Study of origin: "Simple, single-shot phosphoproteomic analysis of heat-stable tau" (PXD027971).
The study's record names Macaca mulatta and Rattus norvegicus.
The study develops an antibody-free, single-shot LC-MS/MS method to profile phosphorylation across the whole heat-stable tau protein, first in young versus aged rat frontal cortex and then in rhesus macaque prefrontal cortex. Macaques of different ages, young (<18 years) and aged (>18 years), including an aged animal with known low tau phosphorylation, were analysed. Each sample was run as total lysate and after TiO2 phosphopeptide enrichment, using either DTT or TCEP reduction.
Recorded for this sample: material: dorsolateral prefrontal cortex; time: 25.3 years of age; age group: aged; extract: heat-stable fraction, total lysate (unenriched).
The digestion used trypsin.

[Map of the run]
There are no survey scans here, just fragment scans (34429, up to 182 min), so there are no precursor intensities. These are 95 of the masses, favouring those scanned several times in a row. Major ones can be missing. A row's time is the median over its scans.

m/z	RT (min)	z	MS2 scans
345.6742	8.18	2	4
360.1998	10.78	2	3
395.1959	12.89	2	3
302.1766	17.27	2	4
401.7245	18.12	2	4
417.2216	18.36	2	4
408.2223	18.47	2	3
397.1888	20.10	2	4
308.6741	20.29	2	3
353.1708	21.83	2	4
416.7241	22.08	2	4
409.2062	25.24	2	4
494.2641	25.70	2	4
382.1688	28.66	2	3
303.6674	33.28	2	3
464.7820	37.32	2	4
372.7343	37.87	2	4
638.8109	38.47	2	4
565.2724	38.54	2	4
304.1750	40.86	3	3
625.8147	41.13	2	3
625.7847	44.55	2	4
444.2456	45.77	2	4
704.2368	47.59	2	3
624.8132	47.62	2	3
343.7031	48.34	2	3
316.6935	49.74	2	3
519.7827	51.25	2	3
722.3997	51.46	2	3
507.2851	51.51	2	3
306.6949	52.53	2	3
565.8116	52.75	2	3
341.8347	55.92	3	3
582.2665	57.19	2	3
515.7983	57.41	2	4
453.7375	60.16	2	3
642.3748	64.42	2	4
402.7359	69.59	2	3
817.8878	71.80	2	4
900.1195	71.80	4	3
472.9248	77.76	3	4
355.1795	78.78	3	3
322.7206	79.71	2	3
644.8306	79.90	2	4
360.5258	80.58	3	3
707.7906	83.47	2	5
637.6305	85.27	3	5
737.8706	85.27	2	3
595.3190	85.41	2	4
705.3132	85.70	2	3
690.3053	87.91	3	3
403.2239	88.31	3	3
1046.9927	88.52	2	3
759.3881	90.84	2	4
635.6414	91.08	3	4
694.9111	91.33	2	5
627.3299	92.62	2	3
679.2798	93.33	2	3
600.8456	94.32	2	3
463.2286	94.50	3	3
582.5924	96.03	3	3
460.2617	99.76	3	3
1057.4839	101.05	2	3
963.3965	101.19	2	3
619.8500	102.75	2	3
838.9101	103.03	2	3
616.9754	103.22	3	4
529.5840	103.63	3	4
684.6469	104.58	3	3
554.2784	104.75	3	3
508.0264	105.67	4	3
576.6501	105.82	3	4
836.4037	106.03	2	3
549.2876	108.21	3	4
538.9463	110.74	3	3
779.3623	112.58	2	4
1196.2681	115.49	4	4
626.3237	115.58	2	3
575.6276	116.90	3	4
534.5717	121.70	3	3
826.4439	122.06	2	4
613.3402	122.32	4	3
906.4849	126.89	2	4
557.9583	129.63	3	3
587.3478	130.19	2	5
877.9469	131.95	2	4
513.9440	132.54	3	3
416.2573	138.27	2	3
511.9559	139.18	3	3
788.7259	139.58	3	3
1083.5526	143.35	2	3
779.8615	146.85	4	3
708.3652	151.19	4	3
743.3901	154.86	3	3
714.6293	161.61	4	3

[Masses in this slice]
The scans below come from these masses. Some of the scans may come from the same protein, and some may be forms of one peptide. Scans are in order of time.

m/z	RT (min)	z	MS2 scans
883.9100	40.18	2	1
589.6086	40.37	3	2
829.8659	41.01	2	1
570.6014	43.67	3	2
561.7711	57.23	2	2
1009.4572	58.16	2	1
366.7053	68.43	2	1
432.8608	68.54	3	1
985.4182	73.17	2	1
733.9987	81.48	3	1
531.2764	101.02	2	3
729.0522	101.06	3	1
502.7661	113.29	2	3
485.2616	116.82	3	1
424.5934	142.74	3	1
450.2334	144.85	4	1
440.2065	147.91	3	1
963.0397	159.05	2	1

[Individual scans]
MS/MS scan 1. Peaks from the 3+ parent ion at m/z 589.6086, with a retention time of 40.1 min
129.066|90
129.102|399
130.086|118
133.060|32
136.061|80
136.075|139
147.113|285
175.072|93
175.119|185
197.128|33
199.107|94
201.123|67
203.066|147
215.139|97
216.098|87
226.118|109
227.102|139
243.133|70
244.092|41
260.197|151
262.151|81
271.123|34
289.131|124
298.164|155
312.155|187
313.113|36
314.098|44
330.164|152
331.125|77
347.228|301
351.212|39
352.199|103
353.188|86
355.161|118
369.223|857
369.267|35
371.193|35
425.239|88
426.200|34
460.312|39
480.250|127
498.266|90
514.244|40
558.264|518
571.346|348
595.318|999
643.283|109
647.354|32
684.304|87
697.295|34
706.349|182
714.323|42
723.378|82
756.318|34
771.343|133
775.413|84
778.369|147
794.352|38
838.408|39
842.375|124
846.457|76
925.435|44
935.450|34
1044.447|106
Likeliest peptide: KC[Carbamidomethyl]PQEAGASDQPEPPR
P(correct): 0.99
Other possibilities: nothing close
From: A-kinase anchor protein 5 (AKAP5, H9EXM2)
Peak labels:
129.066 internal AG
175.072 internal SD-CO
175.119 y1
199.107 internal PE-CO
203.066 internal SD
216.098 internal GAS
226.118 internal PQ
227.102 internal PE
244.092 internal DQ
271.123 b2-H2O
289.131 b2
298.164 y5++
313.113 internal SDQ-H2O
331.125 internal SDQ
351.212 y3-H2O
352.199 y3-NH3
353.188 y6-H2O++
355.161 internal PQE
369.223 y3
426.200 internal PQEA
498.266 y4
514.244 b4
595.318 y5
643.283 b5
697.295 b6-NH3
706.349 y6-NH3
714.323 b6
723.378 y6
771.343 b7
838.408 y7
842.375 b8
925.435 y8
1044.447 b10

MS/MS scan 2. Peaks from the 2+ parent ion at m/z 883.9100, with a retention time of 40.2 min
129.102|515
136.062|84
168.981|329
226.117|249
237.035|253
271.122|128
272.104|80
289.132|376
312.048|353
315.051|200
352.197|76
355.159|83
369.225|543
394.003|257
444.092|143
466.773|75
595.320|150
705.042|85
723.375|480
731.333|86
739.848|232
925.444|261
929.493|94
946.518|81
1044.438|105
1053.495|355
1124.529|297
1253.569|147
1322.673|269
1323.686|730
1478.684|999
The same neutral mass as scan 1, in a different charge state and at about the same time. Recurring here: scan 1's b2, b10, y3, y5, y6 and y8.
Likeliest peptide: KC[Carbamidomethyl]PQEAGASDQPEPPR
P(correct): 0.99
Other possibilities: nothing close
From: A-kinase anchor protein 5 (AKAP5, H9EXM2)
Peak labels:
226.117 internal PQ
271.122 b2-H2O
272.104 b2-NH3
289.132 b2
352.197 y3-NH3
355.159 internal PQE
369.225 y3
595.320 y5
723.375 y6
731.333 y14-NH3++
739.848 y14++
925.444 y8
1044.438 b10
1053.495 y10
1124.529 y11
1253.569 y12
1478.684 y14

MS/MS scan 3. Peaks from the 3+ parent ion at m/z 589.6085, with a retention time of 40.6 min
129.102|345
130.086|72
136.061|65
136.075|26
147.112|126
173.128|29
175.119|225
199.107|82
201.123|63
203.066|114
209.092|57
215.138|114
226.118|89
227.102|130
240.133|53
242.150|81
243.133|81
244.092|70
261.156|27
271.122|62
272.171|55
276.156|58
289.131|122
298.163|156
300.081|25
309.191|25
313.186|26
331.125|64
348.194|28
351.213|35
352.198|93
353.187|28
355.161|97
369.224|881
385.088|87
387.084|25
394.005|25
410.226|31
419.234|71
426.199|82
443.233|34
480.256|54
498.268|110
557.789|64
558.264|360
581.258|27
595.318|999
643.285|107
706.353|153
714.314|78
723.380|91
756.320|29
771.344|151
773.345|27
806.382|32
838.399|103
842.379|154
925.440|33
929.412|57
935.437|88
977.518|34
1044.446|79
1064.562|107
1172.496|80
Same precursor as scan 1. Shared peaks include that scan's y1, y3, y4, y5, y5++, y6, y7 and y8.
Likeliest peptide: KC[Carbamidomethyl]PQEAGASDQPEPPR
P(correct): 0.99
Other possibilities: nothing close
From: A-kinase anchor protein 5 (AKAP5, H9EXM2)
Peak labels:
175.119 y1
199.107 internal PE-CO
203.066 internal SD
209.092 internal PE-H2O
226.118 internal PQ
227.102 internal PE
244.092 internal DQ
271.122 b2-H2O
272.171 y2
289.131 b2
298.163 y5++
331.125 internal SDQ
351.213 y3-H2O
352.198 y3-NH3
353.187 y6-H2O++
355.161 internal PQE
369.224 y3
426.199 internal PQEA
480.256 y4-H2O
498.268 y4
595.318 y5
643.285 b5
706.353 y6-NH3
714.314 b6
723.380 y6
771.344 b7
838.399 y7
842.379 b8
925.440 y8
929.412 b9
1044.446 b10
1172.496 b11

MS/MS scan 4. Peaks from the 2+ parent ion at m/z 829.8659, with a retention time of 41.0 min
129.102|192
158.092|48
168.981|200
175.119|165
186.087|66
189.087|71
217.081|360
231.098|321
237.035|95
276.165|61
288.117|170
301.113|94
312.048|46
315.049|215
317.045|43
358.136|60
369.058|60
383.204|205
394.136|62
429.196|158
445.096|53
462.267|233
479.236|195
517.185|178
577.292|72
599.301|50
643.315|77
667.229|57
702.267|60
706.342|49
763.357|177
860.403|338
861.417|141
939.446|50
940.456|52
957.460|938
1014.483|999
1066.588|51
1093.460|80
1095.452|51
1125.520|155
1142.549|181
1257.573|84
Likeliest peptide: SEANDQGPPGEDSVTR
P(correct): 0.99
Other possibilities: nothing close
From: Thioredoxin related transmembrane protein 4 (TMX4, A0A5F8AMV1)
Peak labels:
158.092 y1-NH3
175.119 y1
186.087 internal AN
189.087 a2
217.081 b2
276.165 y2
288.117 b3
301.113 internal AND
358.136 internal NDQ
462.267 y4
479.236 y9++
517.185 b5
577.292 y5
702.267 b7
706.342 y6
763.357 y7
860.403 y8
939.446 y9-H2O
940.456 y9-H2O isotope
957.460 y9
1014.483 y10
1125.520 y11-NH3
1142.549 y11
1257.573 y12

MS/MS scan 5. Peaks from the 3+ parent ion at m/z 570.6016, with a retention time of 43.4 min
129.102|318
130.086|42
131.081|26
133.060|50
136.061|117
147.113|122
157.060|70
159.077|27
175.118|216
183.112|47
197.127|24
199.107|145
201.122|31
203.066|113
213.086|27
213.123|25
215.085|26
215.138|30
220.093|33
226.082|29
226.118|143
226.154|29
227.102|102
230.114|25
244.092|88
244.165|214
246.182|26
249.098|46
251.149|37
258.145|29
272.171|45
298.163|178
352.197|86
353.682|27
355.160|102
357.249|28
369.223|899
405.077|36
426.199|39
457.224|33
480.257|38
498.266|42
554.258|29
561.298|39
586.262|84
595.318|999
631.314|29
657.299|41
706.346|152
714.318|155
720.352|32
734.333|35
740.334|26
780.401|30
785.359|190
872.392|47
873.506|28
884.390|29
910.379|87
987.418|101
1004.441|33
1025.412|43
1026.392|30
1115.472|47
Relative to scan 3, this peptide measures about 57.02 Da lighter. The peaks in common include scan 3's y1, y2, y3, y4, y5 and y5++. Shifted by that mass: that scan's b5 to 586.262, b6 to 657.299, b7 to 714.318, b8 to 785.359, b9 to 872.392.
Likeliest peptide: KCPQEAGASDQPEPPR
P(correct): 0.99
Other possibilities: nothing close
From: A-kinase anchor protein 5 (AKAP5, H9EXM2)
Peak labels:
131.081 internal AS-CO
159.077 internal AS
175.118 y1
199.107 internal PE-CO
203.066 internal SD
215.085 b2-NH3
226.118 internal PQ
227.102 internal PE
244.092 internal DQ
272.171 y2
298.163 y5++
352.197 y3-NH3
353.682 y6-NH3++
355.160 internal PQE
369.223 y3
426.199 internal PQEA
457.224 b4
480.257 y4-H2O
498.266 y4
554.258 y11-NH3++
586.262 b5
595.318 y5
657.299 b6
706.346 y6-NH3
714.318 b7
785.359 b8
872.392 b9
987.418 b10
1115.472 b11

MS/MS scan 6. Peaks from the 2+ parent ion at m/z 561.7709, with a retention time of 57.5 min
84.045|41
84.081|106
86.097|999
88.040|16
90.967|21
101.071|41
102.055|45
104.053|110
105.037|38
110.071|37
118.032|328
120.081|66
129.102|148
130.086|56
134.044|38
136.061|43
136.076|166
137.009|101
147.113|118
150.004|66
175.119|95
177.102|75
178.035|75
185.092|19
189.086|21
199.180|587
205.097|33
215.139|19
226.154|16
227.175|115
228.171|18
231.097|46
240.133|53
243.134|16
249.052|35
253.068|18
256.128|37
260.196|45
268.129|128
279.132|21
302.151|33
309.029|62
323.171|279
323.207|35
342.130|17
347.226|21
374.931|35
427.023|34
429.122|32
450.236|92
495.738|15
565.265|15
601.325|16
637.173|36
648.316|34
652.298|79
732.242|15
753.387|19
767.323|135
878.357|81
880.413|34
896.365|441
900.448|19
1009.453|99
Likeliest peptide: IIEDSDCSIK
P(correct): 0.99
Other possibilities: nothing close
From: A-kinase anchor protein 5 (AKAP5, H9EXM2)
Peak labels:
84.045 immonium E-H2O
84.081 immonium K-NH3
86.097 immonium L/I
88.040 immonium D
102.055 immonium E
129.102 y1-H2O
130.086 y1-NH3
147.113 y1
199.180 a2
215.139 internal IE-CO
227.175 b2
243.134 internal IE
260.196 y2
347.226 y3
450.236 y4
565.265 y5
652.298 y6
767.323 y7
878.357 y8-H2O
896.365 y8
1009.453 y9

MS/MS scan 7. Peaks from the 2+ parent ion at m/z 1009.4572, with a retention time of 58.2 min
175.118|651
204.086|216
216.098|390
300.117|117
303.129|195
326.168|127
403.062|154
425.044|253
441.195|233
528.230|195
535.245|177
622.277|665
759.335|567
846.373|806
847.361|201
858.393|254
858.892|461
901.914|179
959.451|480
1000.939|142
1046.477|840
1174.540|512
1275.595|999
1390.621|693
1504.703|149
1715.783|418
Likeliest peptide: TNSPDLDTQSLSHSSGTDR
P(correct): 0.99
Other possibilities: nothing close
From: Actin-binding LIM protein 2 (ABLIM2, H9G0T0)
Peak labels:
175.118 y1
216.098 b2
300.117 internal SPD
303.129 b3
326.168 internal PDL
441.195 internal PDLD
535.245 y5
622.277 y6
759.335 y7
846.373 y8
858.393 y16++
858.892 y16++ isotope
901.914 y17++
959.451 y9
1000.939 precursor-NH3++
1046.477 y10
1174.540 y11
1275.595 y12
1390.621 y13
1715.783 y16

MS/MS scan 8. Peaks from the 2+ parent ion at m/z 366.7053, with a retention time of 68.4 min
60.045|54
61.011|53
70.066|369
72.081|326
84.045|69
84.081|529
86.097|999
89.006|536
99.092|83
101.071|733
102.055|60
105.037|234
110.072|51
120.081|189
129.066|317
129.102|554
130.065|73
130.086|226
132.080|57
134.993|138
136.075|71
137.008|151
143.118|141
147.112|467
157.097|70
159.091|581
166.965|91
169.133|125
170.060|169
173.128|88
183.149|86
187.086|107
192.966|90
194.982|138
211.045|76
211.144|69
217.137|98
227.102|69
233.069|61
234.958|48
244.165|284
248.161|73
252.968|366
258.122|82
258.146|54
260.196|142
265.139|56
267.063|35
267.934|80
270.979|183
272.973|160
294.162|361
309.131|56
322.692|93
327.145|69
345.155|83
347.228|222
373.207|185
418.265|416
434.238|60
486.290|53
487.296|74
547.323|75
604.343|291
Likeliest peptide: GAWASLK
P(correct): 0.85
Other possibilities: GAWASIK (confidence 0.10)
The sequence fits with Ile and with Leu.
From: A-kinase anchor protein 5 (AKAP5, H9EXM2)
Peak labels (top candidate):
60.045 immonium S
84.081 immonium K-NH3
86.097 immonium L/I
101.071 a2
129.066 b2
129.102 y1-H2O
130.086 y1-NH3
147.112 y1
159.091 immonium W
260.196 y2
294.162 y5-NH3++
327.145 internal WAS-H2O
345.155 internal WAS
347.228 y3
418.265 y4
604.343 y5

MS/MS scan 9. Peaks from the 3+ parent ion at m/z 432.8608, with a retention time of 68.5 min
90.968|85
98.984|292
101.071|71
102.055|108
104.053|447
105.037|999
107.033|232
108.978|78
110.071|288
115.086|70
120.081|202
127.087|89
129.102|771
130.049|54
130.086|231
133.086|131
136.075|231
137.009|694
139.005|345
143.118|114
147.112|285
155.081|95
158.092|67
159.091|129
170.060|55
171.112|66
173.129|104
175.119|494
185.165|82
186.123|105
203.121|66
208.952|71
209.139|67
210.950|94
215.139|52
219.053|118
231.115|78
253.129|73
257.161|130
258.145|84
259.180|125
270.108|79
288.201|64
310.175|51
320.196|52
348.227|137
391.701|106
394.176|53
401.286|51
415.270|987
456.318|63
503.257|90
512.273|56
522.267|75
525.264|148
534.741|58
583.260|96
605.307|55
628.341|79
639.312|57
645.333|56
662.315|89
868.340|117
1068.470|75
Likeliest peptide: MPGDSFHSQYK
P(correct): 0.99
Other possibilities: nothing close
From: Actin-binding LIM protein 2 (ABLIM2, H9G0T0)
Peak labels:
101.071 immonium Q
104.053 immonium M
110.071 immonium H
120.081 immonium F
129.102 y1-H2O
130.086 y1-NH3
136.075 immonium Y
147.112 y1
270.108 internal PGD
310.175 y2
525.264 y4
534.741 y9++
583.260 y10++
1068.470 y9

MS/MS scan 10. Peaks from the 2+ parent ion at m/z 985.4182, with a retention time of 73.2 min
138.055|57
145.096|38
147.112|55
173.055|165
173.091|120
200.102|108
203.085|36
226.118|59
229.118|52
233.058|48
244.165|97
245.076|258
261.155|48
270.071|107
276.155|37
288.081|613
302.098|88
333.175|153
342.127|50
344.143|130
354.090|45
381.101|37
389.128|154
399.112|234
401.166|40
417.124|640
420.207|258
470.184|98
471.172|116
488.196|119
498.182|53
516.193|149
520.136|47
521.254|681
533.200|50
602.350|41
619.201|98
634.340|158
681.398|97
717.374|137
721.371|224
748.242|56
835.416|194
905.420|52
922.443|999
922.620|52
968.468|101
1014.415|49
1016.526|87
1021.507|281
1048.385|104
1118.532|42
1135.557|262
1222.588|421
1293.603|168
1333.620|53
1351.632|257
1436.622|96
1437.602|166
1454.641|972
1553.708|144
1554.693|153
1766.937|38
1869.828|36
Likeliest peptide: DGDEVCESNVSNSITSGEK
P(correct): 0.99
Other possibilities: nothing close
From: A-kinase anchor protein 5 (AKAP5, H9EXM2)
Peak labels:
147.112 y1
173.055 b2
203.085 internal VC
229.118 internal EV
233.058 internal CE
245.076 internal DE
270.071 b3-H2O
276.155 y2
288.081 b3
302.098 internal GDE
333.175 y3
344.143 internal DEV
389.128 a4
399.112 b4-H2O
401.166 internal GDEV
417.124 b4
420.207 y4
488.196 a5
498.182 b5-H2O
516.193 b5
521.254 y5
619.201 b6
634.340 y6
721.371 y7
748.242 b7
835.416 y8
905.420 y9-NH3
922.443 y9
1021.507 y10
1048.385 b10
1118.532 y11-NH3
1135.557 y11
1222.588 y12
1333.620 y13-H2O
1351.632 y13
1436.622 y14-H2O
1437.602 y14-NH3
1454.641 y14
1553.708 y15

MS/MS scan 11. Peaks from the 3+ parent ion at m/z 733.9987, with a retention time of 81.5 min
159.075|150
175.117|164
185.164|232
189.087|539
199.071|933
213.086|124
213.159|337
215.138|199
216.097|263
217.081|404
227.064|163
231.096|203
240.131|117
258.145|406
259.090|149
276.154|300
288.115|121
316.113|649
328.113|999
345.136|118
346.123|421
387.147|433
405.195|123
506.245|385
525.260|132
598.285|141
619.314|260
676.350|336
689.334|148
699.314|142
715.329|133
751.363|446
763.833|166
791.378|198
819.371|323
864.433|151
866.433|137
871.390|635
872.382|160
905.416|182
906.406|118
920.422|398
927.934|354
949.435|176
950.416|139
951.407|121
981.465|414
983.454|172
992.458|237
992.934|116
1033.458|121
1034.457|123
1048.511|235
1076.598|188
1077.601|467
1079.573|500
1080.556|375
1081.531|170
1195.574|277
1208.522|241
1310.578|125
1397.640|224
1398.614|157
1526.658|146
Likeliest peptide: DTELSQESDFKEN[Deamidated]GITEEK
P(correct): 0.99
Other possibilities: nothing close
From: A-kinase anchor protein 5 (AKAP5, H9EXM2)
Peak labels:
189.087 a2
199.071 b2-H2O
213.086 internal TE-H2O
215.138 internal IT
216.097 internal SQ
217.081 b2
231.096 internal TE
258.145 y2-H2O
259.090 internal EE
276.154 y2
328.113 b3-H2O
345.136 internal SQE
346.123 b3
405.195 y3
506.245 y4
598.285 y10++
676.350 y6
699.314 y12++
763.833 y13++
791.378 y7
819.371 y14-NH3++
871.390 y15++
920.422 y8
927.934 y16++
983.454 y17-H2O++
992.458 y17++
1034.457 y18-NH3++
1048.511 y9
1195.574 y10
1397.640 y12
1526.658 y13

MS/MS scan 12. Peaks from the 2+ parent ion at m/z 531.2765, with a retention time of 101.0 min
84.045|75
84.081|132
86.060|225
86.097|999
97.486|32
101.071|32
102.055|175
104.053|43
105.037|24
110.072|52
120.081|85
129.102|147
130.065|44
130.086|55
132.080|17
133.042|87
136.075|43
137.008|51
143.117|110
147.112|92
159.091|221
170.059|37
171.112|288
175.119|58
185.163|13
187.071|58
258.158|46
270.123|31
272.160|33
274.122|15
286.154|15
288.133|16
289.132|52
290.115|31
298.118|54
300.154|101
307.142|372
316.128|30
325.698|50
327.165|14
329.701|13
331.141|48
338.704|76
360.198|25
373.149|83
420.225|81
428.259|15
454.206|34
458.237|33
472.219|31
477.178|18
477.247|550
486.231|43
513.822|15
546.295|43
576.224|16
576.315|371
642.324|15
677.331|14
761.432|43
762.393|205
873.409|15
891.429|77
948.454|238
Likeliest peptide: LGEWVGLC[Carbamidomethyl]K
P(correct): 0.99
Other possibilities: nothing close
From: Small ribosomal subunit protein eS12 (Rps12, P63324, Rattus norvegicus)
Peak labels:
84.045 immonium E-H2O
84.081 immonium K-NH3
86.097 immonium L/I
102.055 immonium E
129.102 y1-H2O
130.086 y1-NH3
133.042 immonium C(cam)
143.117 a2
147.112 y1
159.091 immonium W
171.112 b2
187.071 internal GE
258.158 internal WV-CO
272.160 a3
274.122 internal LC[Carbamidomethyl]
286.154 internal WV
288.133 internal EW-CO
289.132 y2-H2O
290.115 y2-NH3
298.118 internal EW-H2O
300.154 b3
307.142 y2
316.128 internal EW
331.141 internal GLC[Carbamidomethyl]
373.149 internal GEW
420.225 y3
458.237 a4
472.219 internal GEWV
477.247 y4
486.231 b4
576.315 y5
642.324 b6
762.393 y6
891.429 y7
948.454 y8

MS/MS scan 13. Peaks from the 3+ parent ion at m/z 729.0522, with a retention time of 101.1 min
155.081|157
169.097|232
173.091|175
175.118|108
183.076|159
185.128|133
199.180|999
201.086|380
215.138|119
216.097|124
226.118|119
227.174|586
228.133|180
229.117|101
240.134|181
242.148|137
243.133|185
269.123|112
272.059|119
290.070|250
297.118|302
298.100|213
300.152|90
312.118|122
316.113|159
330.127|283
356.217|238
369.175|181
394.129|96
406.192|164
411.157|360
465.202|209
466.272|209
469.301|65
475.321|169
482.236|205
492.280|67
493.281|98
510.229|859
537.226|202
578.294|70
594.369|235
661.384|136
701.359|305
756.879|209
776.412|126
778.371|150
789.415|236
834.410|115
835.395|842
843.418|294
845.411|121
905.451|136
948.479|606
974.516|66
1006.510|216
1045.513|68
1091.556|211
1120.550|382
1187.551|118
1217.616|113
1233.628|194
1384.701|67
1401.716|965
Likeliest peptide: LLEAEVQPAINTEDADLSKK via the M+1 peak
P(correct): 0.99
Other possibilities: nothing close
From: A-kinase anchor protein 5 (AKAP5, H9EXM2)
Peak labels:
199.180 a2
227.174 b2
298.100 internal EDA-H2O
300.152 internal AEV
312.118 internal EAE-H2O
316.113 internal EDA
330.127 internal EAE
356.217 b3
475.321 y4
661.384 y6
701.359 y13++
756.879 y14-NH3++
776.412 y7
905.451 y8
1006.510 y9
1120.550 y10
1233.628 y11
1384.701 y13-NH3
1401.716 y13

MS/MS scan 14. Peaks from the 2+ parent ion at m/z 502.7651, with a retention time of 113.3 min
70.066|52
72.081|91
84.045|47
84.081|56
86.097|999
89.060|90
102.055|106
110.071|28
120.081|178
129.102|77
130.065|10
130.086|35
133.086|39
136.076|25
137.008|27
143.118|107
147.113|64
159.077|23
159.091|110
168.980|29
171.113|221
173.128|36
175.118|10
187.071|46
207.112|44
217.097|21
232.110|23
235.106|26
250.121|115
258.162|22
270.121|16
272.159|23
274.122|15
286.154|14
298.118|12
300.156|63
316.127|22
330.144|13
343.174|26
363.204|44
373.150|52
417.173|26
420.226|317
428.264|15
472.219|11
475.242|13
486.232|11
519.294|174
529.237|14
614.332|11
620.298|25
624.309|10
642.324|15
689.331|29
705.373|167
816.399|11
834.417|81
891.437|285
Compared with scan 12, the neutral mass is about 57.02 Da lighter. Recurring here: that scan's b2, b3, b4, b6 and y1. Shifted by that mass: that scan's y2 to 250.121, y3 to 363.204, y4 to 420.226, y5 to 519.294, y6 to 705.373.
Likeliest peptide: LGEWVGLCK
P(correct): 0.99
Other possibilities: nothing close
From: Small ribosomal subunit protein eS12 (Rps12, P63324, Rattus norvegicus)
Peak labels:
72.081 immonium V
84.045 immonium E-H2O
84.081 immonium K-NH3
86.097 immonium L/I
102.055 immonium E
129.102 y1-H2O
130.086 y1-NH3
143.118 a2
147.113 y1
159.077 internal GE-CO
159.091 immonium W
171.113 b2
187.071 internal GE
232.110 y2-H2O
250.121 y2
258.162 internal WV-CO
272.159 a3
274.122 internal GLC
286.154 internal WV
298.118 internal EW-H2O
300.156 b3
316.127 internal EW
343.174 internal WVG
363.204 y3
373.150 internal GEW
420.226 y4
472.219 internal GEWV
486.232 b4
519.294 y5
614.332 a6
624.309 b6-H2O
642.324 b6
705.373 y6
816.399 y7-H2O
834.417 y7
891.437 y8

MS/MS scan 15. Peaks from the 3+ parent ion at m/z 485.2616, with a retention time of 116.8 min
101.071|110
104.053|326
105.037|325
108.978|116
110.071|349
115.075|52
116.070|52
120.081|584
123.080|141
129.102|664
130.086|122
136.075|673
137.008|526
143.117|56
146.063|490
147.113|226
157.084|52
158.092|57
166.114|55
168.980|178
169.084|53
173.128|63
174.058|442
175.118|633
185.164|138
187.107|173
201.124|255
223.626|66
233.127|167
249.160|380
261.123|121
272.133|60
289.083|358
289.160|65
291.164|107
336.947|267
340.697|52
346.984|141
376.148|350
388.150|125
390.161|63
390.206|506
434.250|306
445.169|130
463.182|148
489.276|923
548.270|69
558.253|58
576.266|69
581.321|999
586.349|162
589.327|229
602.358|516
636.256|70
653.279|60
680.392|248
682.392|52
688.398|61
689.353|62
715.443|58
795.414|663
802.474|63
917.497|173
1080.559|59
Likeliest peptide: IYPYDSLIVTNR
P(correct): 0.99
Other possibilities: nothing close
From: Actin-binding LIM protein 2 (ABLIM2, H9G0T0)
Peak labels:
136.075 immonium Y
158.092 y1-NH3
175.118 y1
249.160 a2
272.133 y2-NH3
289.160 y2
376.148 internal PYD
390.206 y3
463.182 internal PYDS
489.276 y4
576.266 internal PYDSL
602.358 y5
715.443 y6
802.474 y7
917.497 y8
1080.559 y9

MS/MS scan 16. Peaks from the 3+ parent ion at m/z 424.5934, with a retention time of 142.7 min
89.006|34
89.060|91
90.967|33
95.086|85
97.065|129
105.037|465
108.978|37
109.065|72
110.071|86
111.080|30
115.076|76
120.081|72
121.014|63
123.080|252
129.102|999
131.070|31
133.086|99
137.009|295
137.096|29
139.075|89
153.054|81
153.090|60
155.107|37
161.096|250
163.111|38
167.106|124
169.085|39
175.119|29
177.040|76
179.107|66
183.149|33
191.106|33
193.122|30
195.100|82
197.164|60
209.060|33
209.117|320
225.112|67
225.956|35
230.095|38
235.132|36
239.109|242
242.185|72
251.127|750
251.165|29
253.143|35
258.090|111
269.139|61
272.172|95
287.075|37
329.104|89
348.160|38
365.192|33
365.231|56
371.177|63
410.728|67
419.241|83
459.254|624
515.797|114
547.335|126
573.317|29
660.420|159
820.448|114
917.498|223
Likeliest peptide: LKIPC[Carbamidomethyl]IKFPR
P(correct): 0.99
Other possibilities: nothing close
From: A-kinase anchor protein 5 (AKAP5, H9EXM2)
Peak labels:
120.081 immonium F
175.119 y1
242.185 b2
272.172 y2
371.177 internal IPC[Carbamidomethyl]
410.728 y6++
419.241 y3
459.254 y7++
515.797 y8++
547.335 y4
660.420 y5
820.448 y6
917.498 y7

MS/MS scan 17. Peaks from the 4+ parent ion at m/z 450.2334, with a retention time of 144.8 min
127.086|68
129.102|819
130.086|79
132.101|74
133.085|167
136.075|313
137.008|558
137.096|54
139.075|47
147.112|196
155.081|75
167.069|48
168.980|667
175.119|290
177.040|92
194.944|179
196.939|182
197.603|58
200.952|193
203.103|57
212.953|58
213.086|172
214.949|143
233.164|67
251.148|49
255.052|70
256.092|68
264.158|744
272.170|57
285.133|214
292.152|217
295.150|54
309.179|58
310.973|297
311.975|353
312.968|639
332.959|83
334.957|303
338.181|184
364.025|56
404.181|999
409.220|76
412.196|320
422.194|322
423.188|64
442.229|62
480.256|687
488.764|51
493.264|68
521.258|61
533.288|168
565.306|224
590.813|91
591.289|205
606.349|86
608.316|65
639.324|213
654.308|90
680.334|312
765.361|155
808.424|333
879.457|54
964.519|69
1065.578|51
Likeliest peptide: HFHVPDTGVKDNIYR
P(correct): 0.99
Other possibilities: nothing close
From: Actin-binding LIM protein 2 (ABLIM2, H9G0T0)
Peak labels:
136.075 immonium Y
175.119 y1
285.133 b2
338.181 y2
404.181 b3-H2O
422.194 b3
493.264 a4
521.258 b4
533.288 y9++
565.306 y4
639.324 y11++
680.334 y5
808.424 y6
964.519 y8
1065.578 y9

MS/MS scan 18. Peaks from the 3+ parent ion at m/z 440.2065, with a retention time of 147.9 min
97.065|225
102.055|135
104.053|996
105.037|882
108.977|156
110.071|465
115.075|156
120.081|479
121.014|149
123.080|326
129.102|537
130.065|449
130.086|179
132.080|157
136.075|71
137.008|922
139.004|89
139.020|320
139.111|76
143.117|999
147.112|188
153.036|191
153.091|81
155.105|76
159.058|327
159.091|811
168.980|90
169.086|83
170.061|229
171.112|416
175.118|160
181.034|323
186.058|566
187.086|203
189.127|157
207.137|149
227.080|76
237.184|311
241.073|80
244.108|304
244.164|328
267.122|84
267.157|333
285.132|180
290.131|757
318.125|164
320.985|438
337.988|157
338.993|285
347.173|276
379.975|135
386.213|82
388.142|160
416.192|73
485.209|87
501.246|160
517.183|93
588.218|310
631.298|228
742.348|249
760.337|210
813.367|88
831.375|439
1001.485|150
Likeliest peptide: MWGLAEFHCPK
P(correct): 0.99
Other possibilities: nothing close
From: Shiftless antiviral inhibitor of ribosomal frameshifting (SHFL, A0A5F8AHH5)
Peak labels:
102.055 immonium E
104.053 immonium M
110.071 immonium H
120.081 immonium F
129.102 y1-H2O
130.086 y1-NH3
147.112 y1
159.091 immonium W
244.164 y2
290.131 a2
318.125 b2
347.173 y3
388.142 internal FHC
416.192 y7++
485.209 internal AEFH
501.246 y9++
517.183 internal EFHC
631.298 y5
760.337 y6
813.367 y7-H2O
831.375 y7
1001.485 y9

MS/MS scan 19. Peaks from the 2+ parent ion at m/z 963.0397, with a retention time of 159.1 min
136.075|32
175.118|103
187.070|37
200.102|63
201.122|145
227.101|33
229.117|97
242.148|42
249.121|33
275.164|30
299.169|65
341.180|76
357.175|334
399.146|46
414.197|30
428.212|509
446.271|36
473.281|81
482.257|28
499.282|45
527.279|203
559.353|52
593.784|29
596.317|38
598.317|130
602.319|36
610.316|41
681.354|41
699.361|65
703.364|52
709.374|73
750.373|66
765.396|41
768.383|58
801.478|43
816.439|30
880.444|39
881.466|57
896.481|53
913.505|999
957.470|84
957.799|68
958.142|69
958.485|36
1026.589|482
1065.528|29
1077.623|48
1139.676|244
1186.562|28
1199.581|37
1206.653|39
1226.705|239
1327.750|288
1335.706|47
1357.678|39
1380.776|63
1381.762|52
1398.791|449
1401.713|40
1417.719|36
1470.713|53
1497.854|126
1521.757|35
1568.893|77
Likeliest peptide: DIQAVATSLLPLTEANLR
P(correct): 0.99
Other possibilities: nothing close
From: Shiftless antiviral inhibitor of ribosomal frameshifting (SHFL, A0A5F8AHH5)
Peak labels:
175.118 y1
200.102 internal QA
201.122 a2
229.117 b2
242.148 internal IQ
299.169 internal QAV
357.175 b3
428.212 b4
473.281 y4
499.282 a5
527.279 b5
598.317 b6
602.319 y5
681.354 b7-H2O
699.361 b7
703.364 y6
768.383 b8-H2O
881.466 b9-H2O
896.481 y8-NH3
913.505 y8
1026.589 y9
1139.676 y10
1226.705 y11
1327.750 y12
1380.776 y13-H2O
1381.762 y13-NH3
1398.791 y13
1497.854 y14
1568.893 y15

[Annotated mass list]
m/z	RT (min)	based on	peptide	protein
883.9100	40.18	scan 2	KC[Carbamidomethyl]PQEAGASDQPEPPR	AKAP5
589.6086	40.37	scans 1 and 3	KC[Carbamidomethyl]PQEAGASDQPEPPR	AKAP5
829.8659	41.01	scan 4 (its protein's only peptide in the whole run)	SEANDQGPPGEDSVTR	TMX4 (rests on one peptide)
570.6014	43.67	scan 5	KCPQEAGASDQPEPPR	AKAP5
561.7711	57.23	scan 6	IIEDSDCSIK	AKAP5
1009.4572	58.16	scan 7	TNSPDLDTQSLSHSSGTDR	ABLIM2
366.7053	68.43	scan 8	GAWASLK	AKAP5
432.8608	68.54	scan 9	MPGDSFHSQYK	ABLIM2
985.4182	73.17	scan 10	DGDEVCESNVSNSITSGEK	AKAP5
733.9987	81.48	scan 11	DTELSQESDFKEN[Deamidated]GITEEK	AKAP5
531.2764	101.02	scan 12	LGEWVGLC[Carbamidomethyl]K	Rps12
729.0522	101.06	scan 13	LLEAEVQPAINTEDADLSKK via the M+1 peak	AKAP5
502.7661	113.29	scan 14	LGEWVGLCK	Rps12
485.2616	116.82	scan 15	IYPYDSLIVTNR	ABLIM2
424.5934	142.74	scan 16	LKIPC[Carbamidomethyl]IKFPR	AKAP5
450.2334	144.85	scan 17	HFHVPDTGVKDNIYR	ABLIM2
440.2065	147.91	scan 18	MWGLAEFHCPK	SHFL
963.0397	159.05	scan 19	DIQAVATSLLPLTEANLR	SHFL

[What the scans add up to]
- Scans 1, 2, 3, 5, 6, 8, 10, 11, 13 and 16: 7 peptides of A-kinase anchor protein 5 (AKAP5, H9EXM2). These scans cover residues 61-83, 100-119, 125-134, 144-153, 190-208 and 308-326 of its 427 residues.
- Scans 7, 9, 15 and 17: 4 peptides of Actin-binding LIM protein 2 (ABLIM2, H9G0T0). These scans cover residues 463-477, 519-537 and 543-565 of its 617 residues.
- Scans 18 and 19: 2 peptides of Shiftless antiviral inhibitor of ribosomal frameshifting (SHFL, A0A5F8AHH5). These scans cover residues 142-159 and 213-223 of its 426 residues.